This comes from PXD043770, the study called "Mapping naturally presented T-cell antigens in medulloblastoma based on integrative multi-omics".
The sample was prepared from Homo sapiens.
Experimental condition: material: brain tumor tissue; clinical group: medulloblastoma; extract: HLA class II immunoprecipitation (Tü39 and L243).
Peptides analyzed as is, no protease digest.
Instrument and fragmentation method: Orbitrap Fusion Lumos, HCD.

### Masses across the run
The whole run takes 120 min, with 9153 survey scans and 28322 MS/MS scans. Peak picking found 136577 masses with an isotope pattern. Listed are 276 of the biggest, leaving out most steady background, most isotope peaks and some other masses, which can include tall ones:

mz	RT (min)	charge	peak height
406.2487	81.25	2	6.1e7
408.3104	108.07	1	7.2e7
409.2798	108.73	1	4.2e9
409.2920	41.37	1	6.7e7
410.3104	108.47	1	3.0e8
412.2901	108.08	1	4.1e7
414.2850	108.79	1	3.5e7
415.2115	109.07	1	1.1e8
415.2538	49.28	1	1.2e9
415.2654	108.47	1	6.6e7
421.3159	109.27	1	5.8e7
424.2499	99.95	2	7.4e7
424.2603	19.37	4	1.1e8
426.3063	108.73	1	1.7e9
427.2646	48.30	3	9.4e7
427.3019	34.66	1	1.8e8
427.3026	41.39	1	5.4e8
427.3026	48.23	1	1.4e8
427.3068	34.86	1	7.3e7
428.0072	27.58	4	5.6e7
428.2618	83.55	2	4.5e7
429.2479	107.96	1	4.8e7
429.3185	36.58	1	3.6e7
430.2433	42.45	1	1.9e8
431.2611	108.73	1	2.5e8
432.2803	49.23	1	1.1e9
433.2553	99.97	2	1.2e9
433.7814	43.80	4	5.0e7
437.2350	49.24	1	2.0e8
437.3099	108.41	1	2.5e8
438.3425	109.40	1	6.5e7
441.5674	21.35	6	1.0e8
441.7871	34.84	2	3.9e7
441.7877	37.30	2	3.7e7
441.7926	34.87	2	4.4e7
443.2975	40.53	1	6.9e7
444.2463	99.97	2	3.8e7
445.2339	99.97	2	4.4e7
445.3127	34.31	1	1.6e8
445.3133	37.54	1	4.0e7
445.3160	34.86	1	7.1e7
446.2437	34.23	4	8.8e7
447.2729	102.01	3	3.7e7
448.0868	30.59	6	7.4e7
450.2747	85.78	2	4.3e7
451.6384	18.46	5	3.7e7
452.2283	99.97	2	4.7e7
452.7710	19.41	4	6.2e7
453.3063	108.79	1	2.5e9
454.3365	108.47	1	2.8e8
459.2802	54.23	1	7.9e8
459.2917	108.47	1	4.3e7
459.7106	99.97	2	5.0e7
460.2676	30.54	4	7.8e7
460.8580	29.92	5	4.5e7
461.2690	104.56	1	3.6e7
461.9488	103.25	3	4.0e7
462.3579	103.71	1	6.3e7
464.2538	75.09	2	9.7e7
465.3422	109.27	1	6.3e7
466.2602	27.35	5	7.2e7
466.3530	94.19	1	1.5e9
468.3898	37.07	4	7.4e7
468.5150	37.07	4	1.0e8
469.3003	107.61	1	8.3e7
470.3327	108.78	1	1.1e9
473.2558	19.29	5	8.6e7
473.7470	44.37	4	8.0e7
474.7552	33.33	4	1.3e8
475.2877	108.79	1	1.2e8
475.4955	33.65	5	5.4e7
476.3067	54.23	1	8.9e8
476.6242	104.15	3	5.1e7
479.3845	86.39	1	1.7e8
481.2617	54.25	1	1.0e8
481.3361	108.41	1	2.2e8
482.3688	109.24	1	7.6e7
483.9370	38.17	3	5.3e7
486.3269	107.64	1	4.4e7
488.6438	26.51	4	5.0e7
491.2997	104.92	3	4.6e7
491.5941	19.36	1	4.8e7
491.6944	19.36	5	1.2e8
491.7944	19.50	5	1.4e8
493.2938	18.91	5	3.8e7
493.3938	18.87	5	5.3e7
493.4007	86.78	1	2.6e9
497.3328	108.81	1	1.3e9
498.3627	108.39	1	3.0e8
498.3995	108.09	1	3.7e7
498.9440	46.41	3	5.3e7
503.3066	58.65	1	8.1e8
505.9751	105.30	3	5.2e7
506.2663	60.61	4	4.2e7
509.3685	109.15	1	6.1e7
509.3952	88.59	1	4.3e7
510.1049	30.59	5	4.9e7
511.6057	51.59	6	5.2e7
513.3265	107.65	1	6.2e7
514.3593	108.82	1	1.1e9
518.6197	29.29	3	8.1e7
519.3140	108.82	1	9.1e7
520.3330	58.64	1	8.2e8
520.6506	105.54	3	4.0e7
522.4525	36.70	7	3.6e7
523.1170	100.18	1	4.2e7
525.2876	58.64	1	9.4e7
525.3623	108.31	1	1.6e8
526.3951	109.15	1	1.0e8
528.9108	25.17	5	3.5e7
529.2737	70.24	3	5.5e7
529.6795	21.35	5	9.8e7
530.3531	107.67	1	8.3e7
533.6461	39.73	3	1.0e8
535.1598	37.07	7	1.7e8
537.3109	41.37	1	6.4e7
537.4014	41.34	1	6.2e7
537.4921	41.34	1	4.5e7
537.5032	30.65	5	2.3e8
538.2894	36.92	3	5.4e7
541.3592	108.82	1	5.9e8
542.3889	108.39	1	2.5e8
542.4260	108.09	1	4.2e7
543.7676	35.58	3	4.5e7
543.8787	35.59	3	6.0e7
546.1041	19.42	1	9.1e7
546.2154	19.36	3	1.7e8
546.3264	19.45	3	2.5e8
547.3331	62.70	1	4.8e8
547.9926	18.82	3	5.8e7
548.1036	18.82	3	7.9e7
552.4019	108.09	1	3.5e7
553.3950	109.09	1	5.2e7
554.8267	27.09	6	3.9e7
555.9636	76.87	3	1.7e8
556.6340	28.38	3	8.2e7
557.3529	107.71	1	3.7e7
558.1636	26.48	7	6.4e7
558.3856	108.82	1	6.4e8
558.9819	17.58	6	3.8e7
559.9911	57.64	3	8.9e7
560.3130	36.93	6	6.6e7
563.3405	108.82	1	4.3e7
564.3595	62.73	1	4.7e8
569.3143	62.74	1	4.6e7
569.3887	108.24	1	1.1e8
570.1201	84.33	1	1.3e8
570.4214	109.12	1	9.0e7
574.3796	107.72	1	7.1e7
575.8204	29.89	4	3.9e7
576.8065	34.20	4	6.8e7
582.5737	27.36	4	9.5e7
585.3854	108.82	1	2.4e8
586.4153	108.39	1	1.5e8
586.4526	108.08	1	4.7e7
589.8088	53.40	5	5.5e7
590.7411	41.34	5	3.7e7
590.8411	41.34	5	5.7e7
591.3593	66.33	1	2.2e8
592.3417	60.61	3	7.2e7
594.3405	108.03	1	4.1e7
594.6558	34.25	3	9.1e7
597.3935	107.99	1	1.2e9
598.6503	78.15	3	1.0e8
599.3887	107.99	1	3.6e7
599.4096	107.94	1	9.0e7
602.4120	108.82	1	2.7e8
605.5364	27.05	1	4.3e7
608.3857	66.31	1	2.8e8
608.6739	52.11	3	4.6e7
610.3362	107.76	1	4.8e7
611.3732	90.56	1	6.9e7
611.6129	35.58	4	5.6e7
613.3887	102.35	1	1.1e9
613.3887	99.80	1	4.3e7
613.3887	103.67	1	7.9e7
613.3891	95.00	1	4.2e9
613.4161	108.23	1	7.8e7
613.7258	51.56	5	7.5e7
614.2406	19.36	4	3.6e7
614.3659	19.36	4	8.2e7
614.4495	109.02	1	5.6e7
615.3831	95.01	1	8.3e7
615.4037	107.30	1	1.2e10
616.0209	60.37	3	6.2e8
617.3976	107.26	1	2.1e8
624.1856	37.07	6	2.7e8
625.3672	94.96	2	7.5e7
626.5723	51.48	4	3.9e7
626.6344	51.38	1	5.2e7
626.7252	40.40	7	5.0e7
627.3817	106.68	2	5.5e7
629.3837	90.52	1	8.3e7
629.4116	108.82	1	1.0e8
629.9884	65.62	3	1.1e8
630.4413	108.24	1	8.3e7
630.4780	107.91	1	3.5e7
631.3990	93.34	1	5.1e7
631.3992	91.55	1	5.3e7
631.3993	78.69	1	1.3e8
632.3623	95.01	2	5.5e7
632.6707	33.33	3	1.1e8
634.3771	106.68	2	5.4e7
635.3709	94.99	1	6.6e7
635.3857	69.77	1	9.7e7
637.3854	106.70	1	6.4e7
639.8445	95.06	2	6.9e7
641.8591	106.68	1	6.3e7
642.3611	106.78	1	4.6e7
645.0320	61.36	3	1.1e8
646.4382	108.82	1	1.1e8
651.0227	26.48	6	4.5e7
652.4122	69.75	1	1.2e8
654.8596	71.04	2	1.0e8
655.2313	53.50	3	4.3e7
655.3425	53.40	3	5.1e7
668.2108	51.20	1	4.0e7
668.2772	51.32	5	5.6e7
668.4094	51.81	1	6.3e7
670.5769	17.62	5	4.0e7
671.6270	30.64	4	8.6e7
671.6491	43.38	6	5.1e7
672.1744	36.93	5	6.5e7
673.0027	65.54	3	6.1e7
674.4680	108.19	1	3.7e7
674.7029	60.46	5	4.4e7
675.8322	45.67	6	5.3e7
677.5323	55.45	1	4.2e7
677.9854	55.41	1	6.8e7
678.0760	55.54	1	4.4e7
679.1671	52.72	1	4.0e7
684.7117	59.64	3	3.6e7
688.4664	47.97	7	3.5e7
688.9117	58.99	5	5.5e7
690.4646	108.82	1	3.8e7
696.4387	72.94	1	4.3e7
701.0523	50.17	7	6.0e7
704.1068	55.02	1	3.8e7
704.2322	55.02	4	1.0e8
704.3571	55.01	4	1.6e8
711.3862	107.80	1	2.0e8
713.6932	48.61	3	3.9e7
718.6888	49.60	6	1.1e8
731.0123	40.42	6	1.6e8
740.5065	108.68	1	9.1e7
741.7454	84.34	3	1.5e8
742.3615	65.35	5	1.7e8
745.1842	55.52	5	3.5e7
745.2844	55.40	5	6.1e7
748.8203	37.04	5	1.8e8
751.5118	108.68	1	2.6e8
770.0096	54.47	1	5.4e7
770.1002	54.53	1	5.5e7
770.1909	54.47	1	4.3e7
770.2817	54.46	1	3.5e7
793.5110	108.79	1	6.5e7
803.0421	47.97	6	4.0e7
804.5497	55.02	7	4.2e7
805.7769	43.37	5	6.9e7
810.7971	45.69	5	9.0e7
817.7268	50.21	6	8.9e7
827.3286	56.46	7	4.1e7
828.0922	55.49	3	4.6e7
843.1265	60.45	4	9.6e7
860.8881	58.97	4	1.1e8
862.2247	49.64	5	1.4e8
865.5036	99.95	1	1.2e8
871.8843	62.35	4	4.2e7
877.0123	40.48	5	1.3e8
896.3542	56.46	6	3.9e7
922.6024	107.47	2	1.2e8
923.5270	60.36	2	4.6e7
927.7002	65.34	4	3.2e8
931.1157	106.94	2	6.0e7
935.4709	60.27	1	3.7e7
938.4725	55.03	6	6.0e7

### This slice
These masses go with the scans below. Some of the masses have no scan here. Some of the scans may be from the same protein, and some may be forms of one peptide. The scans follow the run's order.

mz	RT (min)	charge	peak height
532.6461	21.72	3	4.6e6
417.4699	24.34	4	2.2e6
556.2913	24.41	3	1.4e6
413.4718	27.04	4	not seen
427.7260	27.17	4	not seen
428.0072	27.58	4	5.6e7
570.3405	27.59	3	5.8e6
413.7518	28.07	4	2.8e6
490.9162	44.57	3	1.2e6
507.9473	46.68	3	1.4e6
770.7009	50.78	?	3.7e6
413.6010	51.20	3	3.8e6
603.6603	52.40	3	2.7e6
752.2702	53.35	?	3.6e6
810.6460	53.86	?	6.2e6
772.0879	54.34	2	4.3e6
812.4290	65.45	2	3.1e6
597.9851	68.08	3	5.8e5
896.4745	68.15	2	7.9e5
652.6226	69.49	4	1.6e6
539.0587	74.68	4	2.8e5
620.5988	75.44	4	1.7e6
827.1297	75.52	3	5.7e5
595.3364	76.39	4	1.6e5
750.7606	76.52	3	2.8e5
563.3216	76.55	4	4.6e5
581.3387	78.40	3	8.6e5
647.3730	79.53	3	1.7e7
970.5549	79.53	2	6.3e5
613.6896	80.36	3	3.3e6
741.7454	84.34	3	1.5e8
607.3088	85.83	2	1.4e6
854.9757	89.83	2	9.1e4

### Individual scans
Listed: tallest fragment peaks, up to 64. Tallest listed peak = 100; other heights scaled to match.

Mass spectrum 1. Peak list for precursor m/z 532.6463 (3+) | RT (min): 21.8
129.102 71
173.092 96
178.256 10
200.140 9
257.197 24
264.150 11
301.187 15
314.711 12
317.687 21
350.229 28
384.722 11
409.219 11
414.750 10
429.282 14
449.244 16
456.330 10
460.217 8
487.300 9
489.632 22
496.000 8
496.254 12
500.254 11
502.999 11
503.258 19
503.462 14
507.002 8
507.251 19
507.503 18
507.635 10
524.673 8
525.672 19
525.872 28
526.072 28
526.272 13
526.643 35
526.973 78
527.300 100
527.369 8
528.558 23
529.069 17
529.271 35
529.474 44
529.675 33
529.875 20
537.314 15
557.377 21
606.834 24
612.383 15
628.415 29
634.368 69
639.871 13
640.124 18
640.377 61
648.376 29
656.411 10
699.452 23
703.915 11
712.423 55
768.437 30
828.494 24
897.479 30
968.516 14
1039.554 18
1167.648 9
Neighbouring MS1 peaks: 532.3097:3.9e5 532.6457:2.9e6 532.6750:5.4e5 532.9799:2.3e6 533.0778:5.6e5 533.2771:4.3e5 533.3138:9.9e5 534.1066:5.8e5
Candidate: ERIQIQEAAKKKPG (confidence 0.99)
Source protein: Testican-2 (SPOCK2, Q92563)
Marked peaks:
  173.092 y2
  301.187 y3
  429.282 y4
  557.377 y5
  628.415 y6
  314.711 y6(2+)
  699.452 y7
  350.229 y7(2+)
  828.494 y8
  414.750 y8(2+)
  489.632 y13(3+)
  264.150 b4(2+)
  640.377 b5
  768.437 b6
  384.722 b6(2+)
  897.479 b7
  449.244 b7(2+)
  968.516 b8
  1039.554 b9
  1167.648 b10
  648.376 b11(2+)
  712.423 b12(2+)
  703.915 b12-NH3(2+)
  612.383 a5
  526.643 prec-H2O(3+)
  526.973 prec-NH3(3+)
  200.140 int(AK)
  257.197 int(KK)
  456.330 int(AKKK)

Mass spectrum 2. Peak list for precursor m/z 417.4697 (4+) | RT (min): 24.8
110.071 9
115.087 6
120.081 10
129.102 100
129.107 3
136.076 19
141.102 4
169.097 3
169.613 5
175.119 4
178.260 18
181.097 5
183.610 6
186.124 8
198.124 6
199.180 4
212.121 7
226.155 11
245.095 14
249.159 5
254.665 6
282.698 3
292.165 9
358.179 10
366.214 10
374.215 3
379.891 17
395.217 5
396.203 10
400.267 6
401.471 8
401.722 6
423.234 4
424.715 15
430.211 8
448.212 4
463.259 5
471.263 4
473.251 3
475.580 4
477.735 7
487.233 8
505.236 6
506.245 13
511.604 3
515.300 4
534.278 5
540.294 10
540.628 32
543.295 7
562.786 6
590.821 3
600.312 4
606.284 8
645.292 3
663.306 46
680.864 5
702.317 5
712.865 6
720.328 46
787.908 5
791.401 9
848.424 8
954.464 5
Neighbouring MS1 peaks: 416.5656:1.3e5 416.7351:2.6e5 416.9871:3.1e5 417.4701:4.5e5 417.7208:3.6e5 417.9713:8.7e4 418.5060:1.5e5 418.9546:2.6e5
Candidate: GKPM(ox)IIYKGGTSREGG (confidence 0.55) / GGKPM(ox)IIYKGGTSREG (confidence 0.35)
Source protein: Gelsolin (GSN, P06396), if the peptide is right
Marked peaks (top candidate):
  505.236 y5
  606.284 y6
  663.306 y7
  720.328 y8
  848.424 y9
  424.715 y9(2+)
  506.245 y10(2+)
  562.786 y11(2+)
  186.124 b2
  430.211 b4
  543.295 b5
  645.292 y7-H2O
  702.317 y8-H2O
  169.097 b2-NH3
  366.214 b4-CH4SO
  787.908 b15-NH3(2+)
  515.300 a5
  401.471 prec-CH4SO(4+)
  358.179 int(PM(ox)I)
  471.263 int(PM(ox)II)
  136.076 imm(Y)
  401.722 prec-CH4SO(4+) iso1

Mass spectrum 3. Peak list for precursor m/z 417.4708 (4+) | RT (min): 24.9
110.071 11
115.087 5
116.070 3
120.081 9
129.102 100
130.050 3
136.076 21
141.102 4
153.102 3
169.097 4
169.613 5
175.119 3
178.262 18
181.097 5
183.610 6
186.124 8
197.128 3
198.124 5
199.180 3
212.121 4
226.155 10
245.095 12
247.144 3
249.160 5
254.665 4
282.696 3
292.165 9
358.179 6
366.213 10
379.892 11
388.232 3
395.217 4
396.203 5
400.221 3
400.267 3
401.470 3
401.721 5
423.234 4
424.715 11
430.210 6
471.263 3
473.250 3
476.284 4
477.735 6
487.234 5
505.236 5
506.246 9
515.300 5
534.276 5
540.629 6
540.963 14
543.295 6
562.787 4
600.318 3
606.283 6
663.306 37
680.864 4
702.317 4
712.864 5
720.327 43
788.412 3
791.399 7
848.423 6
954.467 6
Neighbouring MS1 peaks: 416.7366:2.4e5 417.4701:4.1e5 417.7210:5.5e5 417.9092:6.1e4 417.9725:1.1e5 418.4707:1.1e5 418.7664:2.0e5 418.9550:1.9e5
Candidate: GKPM(ox)IIYKGGTSREGG (confidence 0.85) / GGKPM(ox)IIYKGGTSREG (confidence 0.05)
Source protein: Gelsolin (GSN, P06396)
Marked peaks (top candidate):
  505.236 y5
  606.283 y6
  663.306 y7
  720.327 y8
  848.423 y9
  424.715 y9(2+)
  506.246 y10(2+)
  562.787 y11(2+)
  186.124 b2
  430.210 b4
  543.295 b5
  702.317 y8-H2O
  169.097 b2-NH3
  366.213 b4-CH4SO
  515.300 a5
  401.470 prec-CH4SO(4+)
  358.179 int(PM(ox)I)
  471.263 int(PM(ox)II)
  136.076 imm(Y)
  401.721 prec-CH4SO(4+) iso1

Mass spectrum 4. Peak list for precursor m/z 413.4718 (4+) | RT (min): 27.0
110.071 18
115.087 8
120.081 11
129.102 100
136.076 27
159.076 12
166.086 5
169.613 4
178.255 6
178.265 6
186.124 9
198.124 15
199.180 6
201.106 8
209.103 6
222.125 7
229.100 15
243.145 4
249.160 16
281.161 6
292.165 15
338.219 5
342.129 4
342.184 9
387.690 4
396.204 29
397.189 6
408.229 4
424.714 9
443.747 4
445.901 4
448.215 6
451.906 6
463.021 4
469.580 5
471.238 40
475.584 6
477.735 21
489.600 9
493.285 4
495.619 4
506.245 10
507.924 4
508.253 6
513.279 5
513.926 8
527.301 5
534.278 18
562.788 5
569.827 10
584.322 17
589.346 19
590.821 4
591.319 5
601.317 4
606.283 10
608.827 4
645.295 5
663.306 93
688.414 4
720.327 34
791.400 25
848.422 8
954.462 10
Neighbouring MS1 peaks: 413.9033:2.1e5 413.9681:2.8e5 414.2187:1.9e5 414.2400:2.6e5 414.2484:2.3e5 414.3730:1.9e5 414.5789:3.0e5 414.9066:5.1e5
Candidate: GGKPMIIYKGGTSREG (confidence 0.99)
Source protein: Gelsolin (GSN, P06396)
Marked peaks:
  448.215 y4
  606.283 y6
  663.306 y7
  791.400 y8
  396.204 y8(2+)
  954.462 y9
  477.735 y9(2+)
  534.278 y10(2+)
  590.821 y11(2+)
  243.145 b3
  471.238 b5
  584.322 b6
  645.295 y7-H2O
  387.690 y8-NH3(2+)
  342.184 int(PMI)
  136.076 imm(Y)
  591.319 y11(2+) iso1

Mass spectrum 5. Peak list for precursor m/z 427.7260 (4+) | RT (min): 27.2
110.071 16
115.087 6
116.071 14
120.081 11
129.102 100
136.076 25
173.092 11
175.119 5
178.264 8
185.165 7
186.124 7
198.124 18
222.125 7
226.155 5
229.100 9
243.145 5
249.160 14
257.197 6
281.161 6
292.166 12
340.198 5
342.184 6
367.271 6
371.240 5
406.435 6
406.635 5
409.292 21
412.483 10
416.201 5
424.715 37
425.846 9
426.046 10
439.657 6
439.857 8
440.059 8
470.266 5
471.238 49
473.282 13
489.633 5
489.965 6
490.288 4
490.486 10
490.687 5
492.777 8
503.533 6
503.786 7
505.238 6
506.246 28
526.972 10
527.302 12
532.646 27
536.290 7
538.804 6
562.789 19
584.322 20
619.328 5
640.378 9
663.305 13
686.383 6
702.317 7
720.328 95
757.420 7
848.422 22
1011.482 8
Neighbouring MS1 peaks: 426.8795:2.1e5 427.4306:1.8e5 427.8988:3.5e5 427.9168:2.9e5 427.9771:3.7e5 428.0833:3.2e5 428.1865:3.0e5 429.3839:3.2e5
Relative to scan 4, this peptide measures about 57.02 Da heavier. Recurring here: that scan's b3, b5 and b6. Moved by the same mass, divided by the ion's charge: that scan's y4 to 505.238 (y5 here), y6 to 663.305 (y7 here), y7 to 720.328 (y8 here), y8 to 848.422 (y9 here), y8(2+) to 424.715 (y9(2+) here).
Candidate: GGKPMIIYKGGTSREGG (confidence 0.99)
Source protein: Gelsolin (GSN, P06396)
Marked peaks:
  505.238 y5
  663.305 y7
  720.328 y8
  848.422 y9
  424.715 y9(2+)
  1011.482 y10
  506.246 y10(2+)
  562.789 y11(2+)
  619.328 y12(2+)
  243.145 b3
  340.198 b4
  471.238 b5
  584.322 b6
  702.317 y8-H2O
  416.201 y9-NH3(2+)
  186.124 int(GK)
  226.155 int(KP)
  229.100 int(PM)
  292.166 int(YK)
  342.184 int(PMI)
  136.076 imm(Y)

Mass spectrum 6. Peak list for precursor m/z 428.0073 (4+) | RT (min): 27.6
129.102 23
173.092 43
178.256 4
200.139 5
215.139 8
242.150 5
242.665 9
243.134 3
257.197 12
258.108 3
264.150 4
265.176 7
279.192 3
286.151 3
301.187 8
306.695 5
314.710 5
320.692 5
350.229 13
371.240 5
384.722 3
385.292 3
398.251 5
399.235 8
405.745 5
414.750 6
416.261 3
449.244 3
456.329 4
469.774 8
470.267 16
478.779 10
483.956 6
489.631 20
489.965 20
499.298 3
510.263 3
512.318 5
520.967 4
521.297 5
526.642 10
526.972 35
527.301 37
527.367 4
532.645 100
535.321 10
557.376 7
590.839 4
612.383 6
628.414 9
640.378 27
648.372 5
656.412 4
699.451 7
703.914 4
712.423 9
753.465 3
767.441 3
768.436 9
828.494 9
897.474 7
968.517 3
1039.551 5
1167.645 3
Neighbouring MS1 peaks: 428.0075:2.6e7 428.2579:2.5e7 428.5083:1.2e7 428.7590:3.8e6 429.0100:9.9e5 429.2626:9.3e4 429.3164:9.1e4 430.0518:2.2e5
Against scan 1, this peptide measures about 113.08 Da heavier. The peaks in common include that scan's y5, y6, y6(2+), y7, y7(2+), y8, y8(2+) and y13(3+). Shifted by that mass, divided by the ion's charge: that scan's b4(2+) to 320.692 (b5(2+) here), b5 to 753.465 (b6 here).
Candidate: LERIQIQEAAKKKPG (confidence 0.99)
Source protein: Testican-2 (SPOCK2, Q92563)
Marked peaks:
  173.092 y2
  301.187 y3
  557.376 y5
  279.192 y5(2+)
  628.414 y6
  314.710 y6(2+)
  699.451 y7
  350.229 y7(2+)
  828.494 y8
  414.750 y8(2+)
  478.779 y9(2+)
  535.321 y10(2+)
  489.631 y13(3+)
  532.645 y14(3+)
  243.134 b2
  399.235 b3
  512.318 b4
  640.378 b5
  320.692 b5(2+)
  753.465 b6
  405.745 y8-H2O(2+)
  469.774 y9-H2O(2+)
  470.267 y9-NH3(2+)
  590.839 y11-NH3(2+)
  215.139 a2
  371.240 a3
  612.383 a5
  200.139 int(AK)
  242.150 int(IQ)
  257.197 int(KK)
  258.108 int(QE)
  286.151 int(ER)
  385.292 int(KKK)
  398.251 int(RIQ)
  456.329 int(AKKK)
  489.965 y13(3+) iso1

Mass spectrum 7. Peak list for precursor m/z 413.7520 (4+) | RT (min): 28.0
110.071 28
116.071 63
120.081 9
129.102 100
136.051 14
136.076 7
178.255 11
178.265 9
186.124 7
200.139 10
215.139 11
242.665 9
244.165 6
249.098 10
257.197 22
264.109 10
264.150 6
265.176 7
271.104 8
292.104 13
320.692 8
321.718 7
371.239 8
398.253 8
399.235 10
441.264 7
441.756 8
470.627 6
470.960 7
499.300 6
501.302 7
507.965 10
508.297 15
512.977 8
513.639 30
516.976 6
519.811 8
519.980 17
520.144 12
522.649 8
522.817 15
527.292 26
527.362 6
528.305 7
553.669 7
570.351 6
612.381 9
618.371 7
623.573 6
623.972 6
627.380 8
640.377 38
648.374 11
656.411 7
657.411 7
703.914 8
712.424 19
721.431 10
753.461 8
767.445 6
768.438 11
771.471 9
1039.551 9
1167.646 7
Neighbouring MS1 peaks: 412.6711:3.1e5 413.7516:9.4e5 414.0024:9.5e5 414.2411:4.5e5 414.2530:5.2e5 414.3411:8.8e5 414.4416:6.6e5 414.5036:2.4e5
Against scan 6, this peptide measures about 57.02 Da lighter. The peaks in common include scan 6's b3, b5, b5(2+) and b6. Moved by the same mass, divided by the ion's charge: scan 6's y2 to 116.071 (y1 here), y3 to 244.165 (y2 here), y7(2+) to 321.718 (y6(2+) here), y8 to 771.471 (y7 here), y13(3+) to 470.627 (y12(3+) here).
Candidate: LERIQIQEAAKKKP (confidence 0.98)
Source protein: Testican-2 (SPOCK2, Q92563)
Marked peaks:
  116.071 y1
  244.165 y2
  321.718 y6(2+)
  771.471 y7
  627.380 y11(2+)
  470.627 y12(3+)
  513.639 y13(3+)
  399.235 b3
  640.377 b5
  320.692 b5(2+)
  753.461 b6
  441.264 b7(2+)
  512.977 b13(3+)
  441.756 y8-NH3(2+)
  618.371 y11-H2O(2+)
  215.139 a2
  371.239 a3
  612.381 a5
  398.253 int(RIQ)
  527.292 int(ERIQ)
  470.960 y12(3+) iso1

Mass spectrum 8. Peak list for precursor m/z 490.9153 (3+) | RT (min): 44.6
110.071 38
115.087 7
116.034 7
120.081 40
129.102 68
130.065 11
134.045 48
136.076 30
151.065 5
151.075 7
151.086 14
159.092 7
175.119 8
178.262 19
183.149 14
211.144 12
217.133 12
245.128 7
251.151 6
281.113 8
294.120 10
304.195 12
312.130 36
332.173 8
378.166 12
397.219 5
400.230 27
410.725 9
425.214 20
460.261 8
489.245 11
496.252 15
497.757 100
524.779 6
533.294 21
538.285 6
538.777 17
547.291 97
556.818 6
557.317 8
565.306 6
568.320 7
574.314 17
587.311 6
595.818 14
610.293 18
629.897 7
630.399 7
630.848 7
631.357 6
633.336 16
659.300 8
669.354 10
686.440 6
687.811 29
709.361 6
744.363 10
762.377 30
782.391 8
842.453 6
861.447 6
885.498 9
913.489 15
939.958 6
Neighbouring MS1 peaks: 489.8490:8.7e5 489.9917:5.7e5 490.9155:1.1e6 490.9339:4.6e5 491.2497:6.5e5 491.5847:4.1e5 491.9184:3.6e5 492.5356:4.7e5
Candidate: SSHIANVERVPFD (confidence 0.99)
Source protein: Gelsolin (GSN, P06396)
Marked peaks:
  134.045 y1
  281.113 y2
  378.166 y3
  633.336 y5
  762.377 y6
  861.447 y7
  312.130 b3
  425.214 b4
  496.252 b5
  610.293 b6
  709.361 b7
  497.757 b9(2+)
  547.291 b10(2+)
  595.818 b11(2+)
  669.354 b12(2+)
  116.034 y1-H2O
  744.363 y6-H2O
  294.120 b3-H2O
  489.245 b9-NH3(2+)
  538.285 b10-H2O(2+)
  538.777 b10-NH3(2+)
  397.219 a4
  217.133 int(PF-CO)
  245.128 int(PF)
  251.151 int(HI)
  110.071 imm(H)
  120.081 imm(F)

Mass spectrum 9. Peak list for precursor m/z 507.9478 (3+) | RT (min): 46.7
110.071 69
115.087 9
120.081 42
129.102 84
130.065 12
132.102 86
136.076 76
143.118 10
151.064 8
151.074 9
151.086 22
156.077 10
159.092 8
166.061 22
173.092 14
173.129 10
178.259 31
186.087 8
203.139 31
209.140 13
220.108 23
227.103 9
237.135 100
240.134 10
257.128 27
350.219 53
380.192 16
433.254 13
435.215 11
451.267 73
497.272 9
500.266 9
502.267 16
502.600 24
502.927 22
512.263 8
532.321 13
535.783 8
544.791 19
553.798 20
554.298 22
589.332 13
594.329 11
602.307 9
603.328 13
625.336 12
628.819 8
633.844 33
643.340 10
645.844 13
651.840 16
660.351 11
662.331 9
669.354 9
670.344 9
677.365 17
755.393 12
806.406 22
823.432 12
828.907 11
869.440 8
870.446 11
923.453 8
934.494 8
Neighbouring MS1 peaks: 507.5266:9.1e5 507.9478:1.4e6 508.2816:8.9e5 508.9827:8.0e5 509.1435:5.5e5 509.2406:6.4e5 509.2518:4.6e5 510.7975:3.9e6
Candidate: VHLTPEEKTAVNAL (confidence 0.99)
Source protein: Hemoglobin subunit delta (HBD, P02042) (or a close relative)
Marked peaks:
  132.102 y1
  203.139 y2
  237.135 b2
  350.219 b3
  451.267 b4
  677.365 b6
  806.406 b7
  934.494 b8
  553.798 b10(2+)
  603.328 b11(2+)
  660.351 b12(2+)
  433.254 b4-H2O
  544.791 b10-H2O(2+)
  594.329 b11-H2O(2+)
  651.840 b12-NH3(2+)
  209.140 a2
  502.267 prec-NH3(3+)
  173.092 int(TA)
  186.087 int(NA)
  227.103 int(PE)
  110.071 imm(H)
  502.600 prec-NH3(3+) iso1
  554.298 b10(2+) iso1

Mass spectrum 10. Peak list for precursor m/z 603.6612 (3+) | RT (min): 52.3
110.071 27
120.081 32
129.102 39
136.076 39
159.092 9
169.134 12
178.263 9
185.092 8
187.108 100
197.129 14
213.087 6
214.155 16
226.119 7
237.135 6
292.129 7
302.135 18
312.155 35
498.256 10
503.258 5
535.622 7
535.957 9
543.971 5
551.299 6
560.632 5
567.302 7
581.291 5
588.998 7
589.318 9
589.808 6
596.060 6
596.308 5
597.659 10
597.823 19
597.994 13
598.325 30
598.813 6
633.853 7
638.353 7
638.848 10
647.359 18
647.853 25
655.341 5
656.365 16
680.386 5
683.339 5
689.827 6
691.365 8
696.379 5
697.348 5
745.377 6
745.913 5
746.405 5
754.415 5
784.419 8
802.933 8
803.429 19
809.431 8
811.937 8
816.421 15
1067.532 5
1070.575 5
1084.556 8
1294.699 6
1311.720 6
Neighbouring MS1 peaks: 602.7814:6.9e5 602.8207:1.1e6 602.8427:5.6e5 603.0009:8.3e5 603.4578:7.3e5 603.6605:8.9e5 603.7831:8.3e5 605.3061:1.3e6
Candidate: QIWRIEGSNKVPVDPA (confidence 0.90)
Source protein: Gelsolin (GSN, P06396)
Marked peaks:
  187.108 y2
  302.135 y3
  498.256 y5
  784.419 y14(2+)
  1084.556 b9
  1311.720 b11
  656.365 b11(2+)
  811.937 b14(2+)
  567.302 b4-NH3
  680.386 b5-NH3
  809.431 b6-NH3
  1067.532 b9-NH3
  597.823 b10-H2O(2+)
  1294.699 b11-NH3
  647.359 b11-H2O(2+)
  647.853 b11-NH3(2+)
  696.379 b12-NH3(2+)
  745.913 b13-NH3(2+)
  802.933 b14-H2O(2+)
  803.429 b14-NH3(2+)
  214.155 a2
  597.659 prec-H2O(3+)
  169.134 int(VP-CO)
  185.092 int(DP-CO)
  197.129 int(VP)
  213.087 int(DP)
  312.155 int(PVD)
  159.092 imm(W)
  597.994 prec-H2O(3+) iso1

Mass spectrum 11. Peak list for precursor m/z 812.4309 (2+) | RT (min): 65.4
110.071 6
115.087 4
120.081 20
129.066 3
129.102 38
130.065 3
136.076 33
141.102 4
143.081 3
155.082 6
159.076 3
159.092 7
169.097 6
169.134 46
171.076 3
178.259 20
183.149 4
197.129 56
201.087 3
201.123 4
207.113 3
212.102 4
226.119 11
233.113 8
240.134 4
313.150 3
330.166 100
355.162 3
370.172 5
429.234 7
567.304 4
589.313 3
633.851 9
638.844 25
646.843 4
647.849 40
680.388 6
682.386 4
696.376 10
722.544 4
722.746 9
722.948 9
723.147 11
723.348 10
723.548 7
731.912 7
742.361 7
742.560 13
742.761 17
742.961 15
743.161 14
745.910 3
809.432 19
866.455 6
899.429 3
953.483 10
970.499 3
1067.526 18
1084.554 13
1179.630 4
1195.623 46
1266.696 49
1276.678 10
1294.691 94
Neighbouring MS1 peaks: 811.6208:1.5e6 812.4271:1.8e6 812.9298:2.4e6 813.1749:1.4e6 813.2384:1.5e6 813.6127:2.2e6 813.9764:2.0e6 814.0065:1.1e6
Candidate: (pyro)-QIWRIEGSNKVPVD (confidence 0.99)
Source protein: Gelsolin (GSN, P06396)
Marked peaks:
  233.113 y2
  330.166 y3
  429.234 y4
  567.304 b4
  680.388 b5
  809.432 b6
  866.455 b7
  953.483 b8
  1067.526 b9
  1195.623 b10
  1294.691 b11
  647.849 b11(2+)
  696.376 b12(2+)
  745.910 b13(2+)
  207.113 b2-H2O
  589.313 b10-H2O(2+)
  1276.678 b11-H2O
  638.844 b11-H2O(2+)
  197.129 a2
  1266.696 a11
  159.092 imm(W)

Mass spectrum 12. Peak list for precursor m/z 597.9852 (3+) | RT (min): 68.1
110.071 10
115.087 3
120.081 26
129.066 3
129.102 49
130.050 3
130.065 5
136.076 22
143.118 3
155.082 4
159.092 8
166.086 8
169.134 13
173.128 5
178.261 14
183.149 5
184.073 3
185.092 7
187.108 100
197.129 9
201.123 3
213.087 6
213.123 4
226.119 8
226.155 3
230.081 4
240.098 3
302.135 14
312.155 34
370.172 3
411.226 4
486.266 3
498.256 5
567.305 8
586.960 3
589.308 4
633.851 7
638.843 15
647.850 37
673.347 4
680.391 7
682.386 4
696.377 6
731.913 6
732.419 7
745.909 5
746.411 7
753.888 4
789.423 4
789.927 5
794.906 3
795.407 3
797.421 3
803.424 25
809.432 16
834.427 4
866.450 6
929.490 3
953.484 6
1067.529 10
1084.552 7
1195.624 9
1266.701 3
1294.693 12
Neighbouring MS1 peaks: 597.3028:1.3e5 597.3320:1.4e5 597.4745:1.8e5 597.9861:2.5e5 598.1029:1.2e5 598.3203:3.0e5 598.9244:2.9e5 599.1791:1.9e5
Compared with scan 10, the neutral mass is about 17.03 Da lighter. The peaks in common include scan 10's y2, y3 and y5. Moved by the same mass, divided by the ion's charge: that scan's b9 to 1067.529, b11 to 1294.693, b11(2+) to 647.850, b14(2+) to 803.424.
Candidate: (pyro)-QIWRIEGSNKVPVDPA (confidence 0.99)
Source protein: Gelsolin (GSN, P06396)
Marked peaks:
  187.108 y2
  302.135 y3
  498.256 y5
  567.305 b4
  680.391 b5
  809.432 b6
  866.450 b7
  953.484 b8
  1067.529 b9
  1195.624 b10
  1294.693 b11
  647.850 b11(2+)
  696.377 b12(2+)
  745.909 b13(2+)
  803.424 b14(2+)
  411.226 y8-H2O(2+)
  589.308 b10-H2O(2+)
  638.843 b11-H2O(2+)
  794.906 b14-NH3(2+)
  197.129 a2
  1266.701 a11
  185.092 int(DP-CO)
  213.087 int(DP)
  312.155 int(PVD)
  159.092 imm(W)
  746.411 b13(2+) iso1
  795.407 b14-NH3(2+) iso1

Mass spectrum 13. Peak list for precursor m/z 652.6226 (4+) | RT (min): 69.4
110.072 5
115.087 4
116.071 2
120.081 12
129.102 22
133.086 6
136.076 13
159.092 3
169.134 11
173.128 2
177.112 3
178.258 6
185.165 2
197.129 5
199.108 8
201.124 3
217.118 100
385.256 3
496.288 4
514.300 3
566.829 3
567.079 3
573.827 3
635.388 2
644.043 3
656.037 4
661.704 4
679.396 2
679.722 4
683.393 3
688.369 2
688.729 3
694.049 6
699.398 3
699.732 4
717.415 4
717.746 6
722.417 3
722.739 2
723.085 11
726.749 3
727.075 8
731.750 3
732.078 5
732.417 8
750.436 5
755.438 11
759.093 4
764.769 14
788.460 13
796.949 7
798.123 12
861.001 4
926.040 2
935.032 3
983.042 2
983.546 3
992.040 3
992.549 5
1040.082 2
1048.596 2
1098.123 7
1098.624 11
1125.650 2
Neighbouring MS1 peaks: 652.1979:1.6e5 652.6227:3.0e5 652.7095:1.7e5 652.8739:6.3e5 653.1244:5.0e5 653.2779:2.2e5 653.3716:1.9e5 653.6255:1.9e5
Candidate: KAGKEPGLQIWRVEKFDLVPVPT (confidence 0.90)
Source protein: Gelsolin (GSN, P06396)
Marked peaks:
  217.118 y2
  385.256 b4
  514.300 b5
  732.417 b13(2+)
  796.949 b14(2+)
  861.001 b15(2+)
  992.040 b17(2+)
  661.704 b17(3+)
  1048.596 b18(2+)
  699.398 b18(3+)
  1098.123 b19(2+)
  764.769 b20(3+)
  199.108 y2-H2O
  722.417 y7-H2O
  120.081 b3-H2O(2+)
  496.288 b5-H2O
  983.042 b17-H2O(2+)
  983.546 b17-NH3(2+)
  1040.082 b18-NH3(2+)
  169.134 int(VP-CO)
  197.129 int(VP)
  159.092 imm(W)
  699.732 b18(3+) iso1
  992.549 b17(2+) iso1
  1098.624 b19(2+) iso1

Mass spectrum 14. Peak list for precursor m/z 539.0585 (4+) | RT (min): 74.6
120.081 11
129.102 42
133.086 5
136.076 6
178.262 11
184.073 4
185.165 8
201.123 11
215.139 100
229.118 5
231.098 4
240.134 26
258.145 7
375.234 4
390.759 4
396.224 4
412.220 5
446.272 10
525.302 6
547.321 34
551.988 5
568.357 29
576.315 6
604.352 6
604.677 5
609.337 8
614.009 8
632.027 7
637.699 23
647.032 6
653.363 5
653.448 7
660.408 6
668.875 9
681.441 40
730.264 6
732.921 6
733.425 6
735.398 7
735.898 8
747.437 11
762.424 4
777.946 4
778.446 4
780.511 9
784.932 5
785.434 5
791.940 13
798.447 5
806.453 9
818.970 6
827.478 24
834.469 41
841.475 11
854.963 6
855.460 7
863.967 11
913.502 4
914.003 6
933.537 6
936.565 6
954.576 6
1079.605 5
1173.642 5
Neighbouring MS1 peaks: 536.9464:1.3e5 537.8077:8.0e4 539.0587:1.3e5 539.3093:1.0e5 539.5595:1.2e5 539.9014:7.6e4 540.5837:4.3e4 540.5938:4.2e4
Candidate: KEPGLQIWRVEKFDLVPV (confidence 0.99)
Source protein: Gelsolin (GSN, P06396)
Marked peaks:
  215.139 y2
  258.145 b2
  412.220 b4
  525.302 b5
  653.363 b6
  604.352 b10(2+)
  668.875 b11(2+)
  732.921 b12(2+)
  806.453 b13(2+)
  863.967 b14(2+)
  576.315 b14(3+)
  614.009 b15(3+)
  647.032 b16(3+)
  240.134 b2-H2O
  854.963 b14-H2O(2+)
  855.460 b14-NH3(2+)
  396.224 int(PGLQ)
  120.081 imm(F)
  733.425 b12(2+) iso1
Likely co-fragmented peptide: RLIGQIVSSITASLR (3+), giving y3 375.234, y4 446.272, y5 547.321, b5 568.357, y6 660.408, b6 681.441, y7 747.437, b7 780.511, y8 834.469, y9 933.537, b9 954.576

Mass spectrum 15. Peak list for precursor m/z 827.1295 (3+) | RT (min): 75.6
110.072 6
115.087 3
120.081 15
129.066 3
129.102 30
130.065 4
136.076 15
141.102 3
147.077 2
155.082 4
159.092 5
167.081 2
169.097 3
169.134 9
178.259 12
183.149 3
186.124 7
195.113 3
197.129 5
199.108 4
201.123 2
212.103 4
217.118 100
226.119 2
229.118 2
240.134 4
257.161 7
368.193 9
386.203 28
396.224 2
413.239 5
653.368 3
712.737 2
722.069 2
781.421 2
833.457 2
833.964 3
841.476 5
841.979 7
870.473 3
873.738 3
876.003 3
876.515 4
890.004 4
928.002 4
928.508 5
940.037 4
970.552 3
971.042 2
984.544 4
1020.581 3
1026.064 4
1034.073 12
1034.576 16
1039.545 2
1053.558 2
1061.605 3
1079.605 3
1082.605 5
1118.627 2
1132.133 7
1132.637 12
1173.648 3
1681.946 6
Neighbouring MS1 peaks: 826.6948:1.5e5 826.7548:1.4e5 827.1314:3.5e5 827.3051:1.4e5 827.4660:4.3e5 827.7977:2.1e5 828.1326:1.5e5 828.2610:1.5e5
Relative to scan 13, the neutral mass is about 128.09 Da lighter. The peaks in common include scan 13's y2. Moved by the same mass, divided by the ion's charge: that scan's b4 to 257.161 (b3 here), b5 to 386.203 (b4 here), b17(2+) to 928.002 (b16(2+) here), b18(2+) to 984.544 (b17(2+) here), b19(2+) to 1034.073 (b18(2+) here).
Candidate: AGKEPGLQIWRVEKFDLVPVPT (confidence 0.99)
Source protein: Gelsolin (GSN, P06396)
Marked peaks:
  217.118 y2
  413.239 y4
  970.552 y16(2+)
  129.066 b2
  257.161 b3
  386.203 b4
  653.368 b7
  781.421 b8
  928.002 b16(2+)
  984.544 b17(2+)
  1034.073 b18(2+)
  1082.605 b19(2+)
  1132.133 b20(2+)
  199.108 y2-H2O
  1681.946 y14-NH3
  841.476 y14-NH3(2+)
  240.134 b3-NH3
  120.081 b3-H2O(2+)
  368.193 b4-H2O
  155.082 int(PG)
  169.134 int(VP-CO)
  186.124 int(GK)
  197.129 int(VP)
  201.123 int(VE-CO)
  229.118 int(VE)
  396.224 int(PGLQ)
  159.092 imm(W)
  841.979 y14-NH3(2+) iso1
  928.508 b16(2+) iso1
  1034.576 b18(2+) iso1
  1132.637 b20(2+) iso1

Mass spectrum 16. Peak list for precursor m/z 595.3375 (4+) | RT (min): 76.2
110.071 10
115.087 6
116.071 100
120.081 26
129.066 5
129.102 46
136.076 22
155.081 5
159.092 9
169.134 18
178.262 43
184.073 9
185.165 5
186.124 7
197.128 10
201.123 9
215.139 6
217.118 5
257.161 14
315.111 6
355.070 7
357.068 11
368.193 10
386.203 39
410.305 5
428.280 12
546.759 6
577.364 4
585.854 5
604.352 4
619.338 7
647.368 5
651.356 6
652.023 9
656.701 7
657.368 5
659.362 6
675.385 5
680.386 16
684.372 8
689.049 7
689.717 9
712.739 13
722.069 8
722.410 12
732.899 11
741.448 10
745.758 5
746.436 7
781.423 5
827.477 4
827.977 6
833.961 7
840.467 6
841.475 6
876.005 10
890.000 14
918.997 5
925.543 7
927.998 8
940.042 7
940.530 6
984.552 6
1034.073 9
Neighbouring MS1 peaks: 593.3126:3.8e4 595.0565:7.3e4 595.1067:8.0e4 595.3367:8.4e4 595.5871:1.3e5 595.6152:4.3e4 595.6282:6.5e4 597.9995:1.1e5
Relative to scan 15, the neutral mass is about 101.05 Da lighter. The peaks in common include that scan's b2, b3, b4, b8, b16(2+) and b18(2+). Moved by the same mass: scan 15's y2 to 116.071 (y1 here).
Candidate: AGKEPGLQIWRVEKFDLVPVP (confidence 0.99)
Source protein: Gelsolin (GSN, P06396)
Marked peaks:
  116.071 y1
  215.139 y2
  129.066 b2
  257.161 b3
  386.203 b4
  781.423 b8
  732.899 b13(2+)
  927.998 b16(2+)
  656.701 b17(3+)
  1034.073 b18(2+)
  689.717 b18(3+)
  722.069 b19(3+)
  197.128 y2-H2O
  120.081 b3-H2O(2+)
  368.193 b4-H2O
  918.997 b16-H2O(2+)
  159.092 imm(W)
  722.410 b19(3+) iso1

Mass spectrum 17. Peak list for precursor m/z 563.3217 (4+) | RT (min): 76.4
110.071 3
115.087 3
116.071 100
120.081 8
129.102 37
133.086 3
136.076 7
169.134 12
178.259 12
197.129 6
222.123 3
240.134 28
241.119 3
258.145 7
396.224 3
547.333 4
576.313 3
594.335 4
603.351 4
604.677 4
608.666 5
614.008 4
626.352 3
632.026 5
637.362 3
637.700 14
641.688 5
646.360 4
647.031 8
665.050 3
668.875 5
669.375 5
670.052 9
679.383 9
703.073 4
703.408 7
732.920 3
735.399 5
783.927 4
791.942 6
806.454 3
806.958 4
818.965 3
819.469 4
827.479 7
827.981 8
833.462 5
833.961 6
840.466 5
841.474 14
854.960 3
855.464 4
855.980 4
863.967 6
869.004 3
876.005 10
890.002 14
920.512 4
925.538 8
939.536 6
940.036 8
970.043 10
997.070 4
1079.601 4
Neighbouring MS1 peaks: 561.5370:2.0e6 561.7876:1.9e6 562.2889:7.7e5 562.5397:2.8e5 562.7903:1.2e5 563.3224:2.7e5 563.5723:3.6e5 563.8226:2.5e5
Relative to scan 14, this peptide measures about 97.05 Da heavier. The peaks in common include that scan's b2, b11(2+), b12(2+), b13(2+), b14(2+), b14(3+), b15(3+) and b16(3+).
Candidate: KEPGLQIWRVEKFDLVPVP (confidence 0.99)
Source protein: Gelsolin (GSN, P06396)
Marked peaks:
  116.071 y1
  997.070 y17(2+)
  665.050 y17(3+)
  258.145 b2
  668.875 b11(2+)
  732.920 b12(2+)
  806.454 b13(2+)
  863.967 b14(2+)
  576.313 b14(3+)
  920.512 b15(2+)
  614.008 b15(3+)
  970.043 b16(2+)
  647.031 b16(3+)
  679.383 b17(3+)
  197.129 y2-H2O
  939.536 y16-H2O(2+)
  940.036 y16-NH3(2+)
  240.134 b2-H2O
  241.119 b2-NH3
  854.960 b14-H2O(2+)
  396.224 int(PGLQ)
  120.081 imm(F)
  669.375 b11(2+) iso1
  806.958 b13(2+) iso1
  855.464 b14-H2O(2+) iso1

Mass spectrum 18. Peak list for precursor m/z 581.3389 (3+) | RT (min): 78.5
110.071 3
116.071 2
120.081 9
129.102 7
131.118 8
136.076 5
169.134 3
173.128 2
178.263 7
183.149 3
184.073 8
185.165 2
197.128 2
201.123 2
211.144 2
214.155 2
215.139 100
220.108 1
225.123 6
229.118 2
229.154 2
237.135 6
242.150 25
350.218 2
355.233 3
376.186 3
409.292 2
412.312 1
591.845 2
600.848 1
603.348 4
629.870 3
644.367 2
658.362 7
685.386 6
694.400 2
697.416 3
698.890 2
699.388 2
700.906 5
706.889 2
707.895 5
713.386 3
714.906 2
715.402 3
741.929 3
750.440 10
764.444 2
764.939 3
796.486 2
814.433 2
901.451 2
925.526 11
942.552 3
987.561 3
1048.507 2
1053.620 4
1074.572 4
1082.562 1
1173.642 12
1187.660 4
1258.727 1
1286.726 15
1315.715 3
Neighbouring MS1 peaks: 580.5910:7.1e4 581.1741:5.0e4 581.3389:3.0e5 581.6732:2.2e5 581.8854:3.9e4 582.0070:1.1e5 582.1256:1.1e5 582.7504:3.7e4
Against scan 14, the neutral mass is about 411.21 Da lighter. Shared peaks include that scan's y2. Moved by the same mass, divided by the ion's charge: scan 14's b6 to 242.150 (b2 here), b13(2+) to 600.848 (b9(2+) here), b14(2+) to 658.362 (b10(2+) here).
Candidate: LQIWRVEKFDLVPV (confidence 0.99)
Source protein: Gelsolin (GSN, P06396)
Marked peaks:
  215.139 y2
  242.150 b2
  355.233 b3
  697.416 b5
  796.486 b6
  925.526 b7
  1053.620 b8
  600.848 b9(2+)
  1315.715 b10
  658.362 b10(2+)
  714.906 b11(2+)
  764.444 b12(2+)
  197.128 y2-H2O
  685.386 y11-H2O(2+)
  741.929 y12-H2O(2+)
  225.123 b2-NH3
  591.845 b9-H2O(2+)
  214.155 a2
  201.123 int(VE-CO)
  229.118 int(VE)
  376.186 int(FDL)
  120.081 imm(F)
  715.402 b11(2+) iso1

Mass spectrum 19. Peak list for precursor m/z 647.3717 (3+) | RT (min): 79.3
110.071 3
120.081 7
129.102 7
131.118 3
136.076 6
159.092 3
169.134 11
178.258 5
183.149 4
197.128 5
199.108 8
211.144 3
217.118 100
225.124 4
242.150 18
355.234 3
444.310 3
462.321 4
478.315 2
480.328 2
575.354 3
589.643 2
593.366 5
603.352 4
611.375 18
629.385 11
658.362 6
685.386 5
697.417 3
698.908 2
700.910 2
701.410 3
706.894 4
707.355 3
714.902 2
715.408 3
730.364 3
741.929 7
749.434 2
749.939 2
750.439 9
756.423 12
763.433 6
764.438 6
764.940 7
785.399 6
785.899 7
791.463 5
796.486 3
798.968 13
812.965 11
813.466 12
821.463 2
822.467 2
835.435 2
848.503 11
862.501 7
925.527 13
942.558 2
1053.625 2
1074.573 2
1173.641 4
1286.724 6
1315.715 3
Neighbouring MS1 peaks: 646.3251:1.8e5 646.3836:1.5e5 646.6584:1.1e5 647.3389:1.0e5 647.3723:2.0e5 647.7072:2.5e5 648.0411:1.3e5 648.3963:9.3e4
Relative to scan 18, this peptide measures about 198.10 Da heavier. Recurring here: scan 18's b5, b6, b7, b8, b10, b10(2+), b11(2+) and b12(2+).
Candidate: LQIWRVEKFDLVPVPT (confidence 0.99)
Source protein: Gelsolin (GSN, P06396)
Marked peaks:
  217.118 y2
  242.150 b2
  355.234 b3
  697.417 b5
  796.486 b6
  925.527 b7
  1053.625 b8
  1315.715 b10
  658.362 b10(2+)
  714.902 b11(2+)
  764.438 b12(2+)
  812.965 b13(2+)
  862.501 b14(2+)
  199.108 y2-H2O
  225.124 b2-NH3
  169.134 int(VP-CO)
  197.128 int(VP)
  120.081 imm(F)
  159.092 imm(W)
  715.408 b11(2+) iso1
  764.940 b12(2+) iso1
  813.466 b13(2+) iso1

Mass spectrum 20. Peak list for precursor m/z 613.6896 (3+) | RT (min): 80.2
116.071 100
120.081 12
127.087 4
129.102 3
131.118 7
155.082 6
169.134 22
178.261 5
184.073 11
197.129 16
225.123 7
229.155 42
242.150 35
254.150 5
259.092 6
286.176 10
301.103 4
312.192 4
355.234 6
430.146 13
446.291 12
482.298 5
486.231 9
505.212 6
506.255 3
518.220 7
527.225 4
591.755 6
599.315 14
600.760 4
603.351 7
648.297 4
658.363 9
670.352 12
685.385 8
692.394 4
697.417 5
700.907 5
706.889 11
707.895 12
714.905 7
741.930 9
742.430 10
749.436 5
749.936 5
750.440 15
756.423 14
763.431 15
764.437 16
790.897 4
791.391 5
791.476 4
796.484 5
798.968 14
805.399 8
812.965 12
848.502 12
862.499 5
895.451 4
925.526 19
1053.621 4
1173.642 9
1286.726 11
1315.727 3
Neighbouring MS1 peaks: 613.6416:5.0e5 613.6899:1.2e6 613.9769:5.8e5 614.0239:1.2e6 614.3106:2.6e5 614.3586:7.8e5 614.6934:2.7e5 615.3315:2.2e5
Compared with scan 18, this peptide measures about 97.05 Da heavier. The peaks in common include that scan's b5, b6, b7, b8, b10, b10(2+), b11(2+) and b12(2+). Moved by the same mass: scan 18's y2 to 312.192 (y3 here).
Candidate: LQIWRVEKFDLVPVP (confidence 0.99)
Source protein: Gelsolin (GSN, P06396)
Marked peaks:
  116.071 y1
  312.192 y3
  242.150 b2
  355.234 b3
  697.417 b5
  796.484 b6
  925.526 b7
  1053.621 b8
  1315.727 b10
  658.363 b10(2+)
  714.905 b11(2+)
  764.437 b12(2+)
  812.965 b13(2+)
  862.499 b14(2+)
  197.129 y2-H2O
  225.123 b2-NH3
  120.081 imm(F)

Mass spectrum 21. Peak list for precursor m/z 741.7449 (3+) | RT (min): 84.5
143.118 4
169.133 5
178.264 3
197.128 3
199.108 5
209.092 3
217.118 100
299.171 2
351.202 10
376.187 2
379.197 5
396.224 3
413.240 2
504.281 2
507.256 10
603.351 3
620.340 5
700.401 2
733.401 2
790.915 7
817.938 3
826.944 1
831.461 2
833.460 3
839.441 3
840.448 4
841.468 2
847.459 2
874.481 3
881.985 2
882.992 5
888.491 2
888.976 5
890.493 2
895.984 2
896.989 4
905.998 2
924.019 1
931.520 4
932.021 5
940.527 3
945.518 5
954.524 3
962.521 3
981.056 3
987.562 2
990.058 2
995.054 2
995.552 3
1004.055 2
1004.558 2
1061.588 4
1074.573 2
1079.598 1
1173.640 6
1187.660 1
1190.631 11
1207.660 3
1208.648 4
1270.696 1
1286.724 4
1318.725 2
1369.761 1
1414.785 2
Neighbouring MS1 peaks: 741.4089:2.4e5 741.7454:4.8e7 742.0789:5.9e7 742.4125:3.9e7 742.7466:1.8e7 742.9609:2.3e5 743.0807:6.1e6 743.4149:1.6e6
Against scan 15, the neutral mass is about 256.15 Da lighter. Shared peaks include scan 15's y2 and y4. Moved by the same mass, divided by the ion's charge: scan 15's b18(2+) to 905.998 (b15(2+) here), b19(2+) to 954.524 (b16(2+) here), b20(2+) to 1004.055 (b17(2+) here).
Candidate: EPGLQIWRVEKFDLVPVPT (confidence 0.90)
Source protein: Gelsolin (GSN, P06396)
Marked peaks:
  217.118 y2
  413.240 y4
  700.401 y12(2+)
  1079.598 b9
  1208.648 b10
  905.998 b15(2+)
  954.524 b16(2+)
  1004.055 b17(2+)
  841.468 y14-NH3(2+)
  990.058 y17-H2O(2+)
  209.092 b2-H2O
  379.197 b4-H2O
  507.256 b5-H2O
  620.340 b6-H2O
  962.521 b8-H2O
  1061.588 b9-H2O
  1190.631 b10-H2O
  1318.725 b11-H2O
  733.401 b12-H2O(2+)
  790.915 b13-H2O(2+)
  847.459 b14-H2O(2+)
  896.989 b15-H2O(2+)
  945.518 b16-H2O(2+)
  995.054 b17-H2O(2+)
  995.552 b17-NH3(2+)
  199.108 a2
  169.133 int(VP-CO)
  197.128 int(VP)
  299.171 int(GLQ)
  376.187 int(FDL)
  396.224 int(PGLQ)
  504.281 int(VEKF)
  1004.558 b17(2+) iso1

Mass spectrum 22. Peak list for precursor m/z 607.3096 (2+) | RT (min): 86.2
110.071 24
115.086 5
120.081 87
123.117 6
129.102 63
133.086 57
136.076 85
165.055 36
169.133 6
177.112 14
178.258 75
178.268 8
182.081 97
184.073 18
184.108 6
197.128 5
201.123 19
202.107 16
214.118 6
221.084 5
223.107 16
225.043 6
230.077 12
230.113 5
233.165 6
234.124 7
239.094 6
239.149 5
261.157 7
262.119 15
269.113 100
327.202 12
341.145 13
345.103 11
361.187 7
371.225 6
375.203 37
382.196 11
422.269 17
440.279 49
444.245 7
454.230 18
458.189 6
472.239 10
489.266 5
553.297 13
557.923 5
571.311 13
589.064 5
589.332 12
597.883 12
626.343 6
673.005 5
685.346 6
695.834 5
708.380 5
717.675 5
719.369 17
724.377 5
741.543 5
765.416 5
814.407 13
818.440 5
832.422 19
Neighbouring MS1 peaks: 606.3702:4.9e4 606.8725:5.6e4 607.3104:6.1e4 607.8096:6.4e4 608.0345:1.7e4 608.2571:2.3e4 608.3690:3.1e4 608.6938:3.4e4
Candidate: not identified

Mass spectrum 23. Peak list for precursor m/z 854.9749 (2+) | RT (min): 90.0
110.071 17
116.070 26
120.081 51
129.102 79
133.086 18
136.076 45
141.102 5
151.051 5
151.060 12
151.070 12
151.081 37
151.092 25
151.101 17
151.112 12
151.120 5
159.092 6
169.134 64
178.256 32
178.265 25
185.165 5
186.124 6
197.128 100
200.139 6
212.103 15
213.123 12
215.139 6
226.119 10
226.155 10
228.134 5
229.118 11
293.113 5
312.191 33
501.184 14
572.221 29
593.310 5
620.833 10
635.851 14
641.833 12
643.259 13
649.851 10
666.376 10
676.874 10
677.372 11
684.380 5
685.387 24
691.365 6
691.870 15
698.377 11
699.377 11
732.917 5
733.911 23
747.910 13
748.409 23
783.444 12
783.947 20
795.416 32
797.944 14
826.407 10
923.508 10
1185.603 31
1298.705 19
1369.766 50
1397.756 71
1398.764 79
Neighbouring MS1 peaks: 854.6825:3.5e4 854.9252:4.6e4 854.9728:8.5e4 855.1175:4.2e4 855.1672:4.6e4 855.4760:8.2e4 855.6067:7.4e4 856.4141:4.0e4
Compared with scan 20, this peptide measures about 130.11 Da lighter. Recurring here: scan 20's y1 and y3. Moved by the same mass, divided by the ion's charge: scan 20's b6 to 666.376 (b5 here), b7 to 795.416 (b6 here), b8 to 923.508 (b7 here), b10 to 1185.603 (b9 here), b10(2+) to 593.310 (b9(2+) here).
Candidate: (pyro)-QIWRVEKFDLVPVP (confidence 0.99)
Source protein: Gelsolin (GSN, P06396)
Marked peaks:
  116.070 y1
  215.139 y2
  312.191 y3
  666.376 b5
  795.416 b6
  923.508 b7
  1185.603 b9
  593.310 b9(2+)
  649.851 b10(2+)
  1397.756 b11
  699.377 b11(2+)
  747.910 b12(2+)
  733.911 y12-H2O(2+)
  197.128 a2
  1369.766 a11
  120.081 imm(F)
  159.092 imm(W)
  748.409 b12(2+) iso1
  1398.764 b11 iso1

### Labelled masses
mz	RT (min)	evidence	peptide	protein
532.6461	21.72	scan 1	ERIQIQEAAKKKPG	SPOCK2
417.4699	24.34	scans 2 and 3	GKPM(ox)IIYKGGTSREGG	GSN
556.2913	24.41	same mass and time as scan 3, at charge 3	GKPM(ox)IIYKGGTSREGG	GSN
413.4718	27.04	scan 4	GGKPMIIYKGGTSREG	GSN
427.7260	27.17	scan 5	GGKPMIIYKGGTSREGG	GSN
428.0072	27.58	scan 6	LERIQIQEAAKKKPG	SPOCK2
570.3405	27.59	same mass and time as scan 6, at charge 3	LERIQIQEAAKKKPG	SPOCK2
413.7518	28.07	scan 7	LERIQIQEAAKKKP	SPOCK2
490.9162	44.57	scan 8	SSHIANVERVPFD	GSN
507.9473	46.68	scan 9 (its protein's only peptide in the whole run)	VHLTPEEKTAVNAL	HBD (or a close relative) (rests on one peptide)
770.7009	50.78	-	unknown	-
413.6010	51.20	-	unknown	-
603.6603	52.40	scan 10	QIWRIEGSNKVPVDPA	GSN
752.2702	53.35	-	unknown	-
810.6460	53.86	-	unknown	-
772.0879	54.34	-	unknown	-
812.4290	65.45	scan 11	(pyro)-QIWRIEGSNKVPVD	GSN
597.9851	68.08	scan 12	(pyro)-QIWRIEGSNKVPVDPA	GSN
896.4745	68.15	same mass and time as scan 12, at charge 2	(pyro)-QIWRIEGSNKVPVDPA	GSN
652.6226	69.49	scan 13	KAGKEPGLQIWRVEKFDLVPVPT	GSN
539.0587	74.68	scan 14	KEPGLQIWRVEKFDLVPV	GSN
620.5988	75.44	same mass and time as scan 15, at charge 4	AGKEPGLQIWRVEKFDLVPVPT	GSN
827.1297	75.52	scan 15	AGKEPGLQIWRVEKFDLVPVPT	GSN
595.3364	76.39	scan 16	AGKEPGLQIWRVEKFDLVPVP	GSN
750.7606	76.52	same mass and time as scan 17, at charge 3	KEPGLQIWRVEKFDLVPVP	GSN
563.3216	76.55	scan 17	KEPGLQIWRVEKFDLVPVP	GSN
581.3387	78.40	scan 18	LQIWRVEKFDLVPV	GSN
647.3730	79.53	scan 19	LQIWRVEKFDLVPVPT	GSN
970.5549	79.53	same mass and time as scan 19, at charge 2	LQIWRVEKFDLVPVPT	GSN
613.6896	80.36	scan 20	LQIWRVEKFDLVPVP	GSN
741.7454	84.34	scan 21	EPGLQIWRVEKFDLVPVPT	GSN
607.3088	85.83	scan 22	unknown	-
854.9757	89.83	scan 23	(pyro)-QIWRVEKFDLVPVP	GSN

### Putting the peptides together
- Scans 1, 6 and 7: 3 peptides of Testican-2 (SPOCK2, Q92563). These scans cover residues 317-331 of its 424 residues.
- Scans 3, 4, 5, 8, 10, 11, 12, 13, 14, 15, 16, 17, 18, 19, 20, 21 and 23: 16 peptides of Gelsolin (GSN, P06396). These scans cover residues 61-83, 411-423, 448-463 and 540-556 of its 782 residues. Scan 2 may belong here too.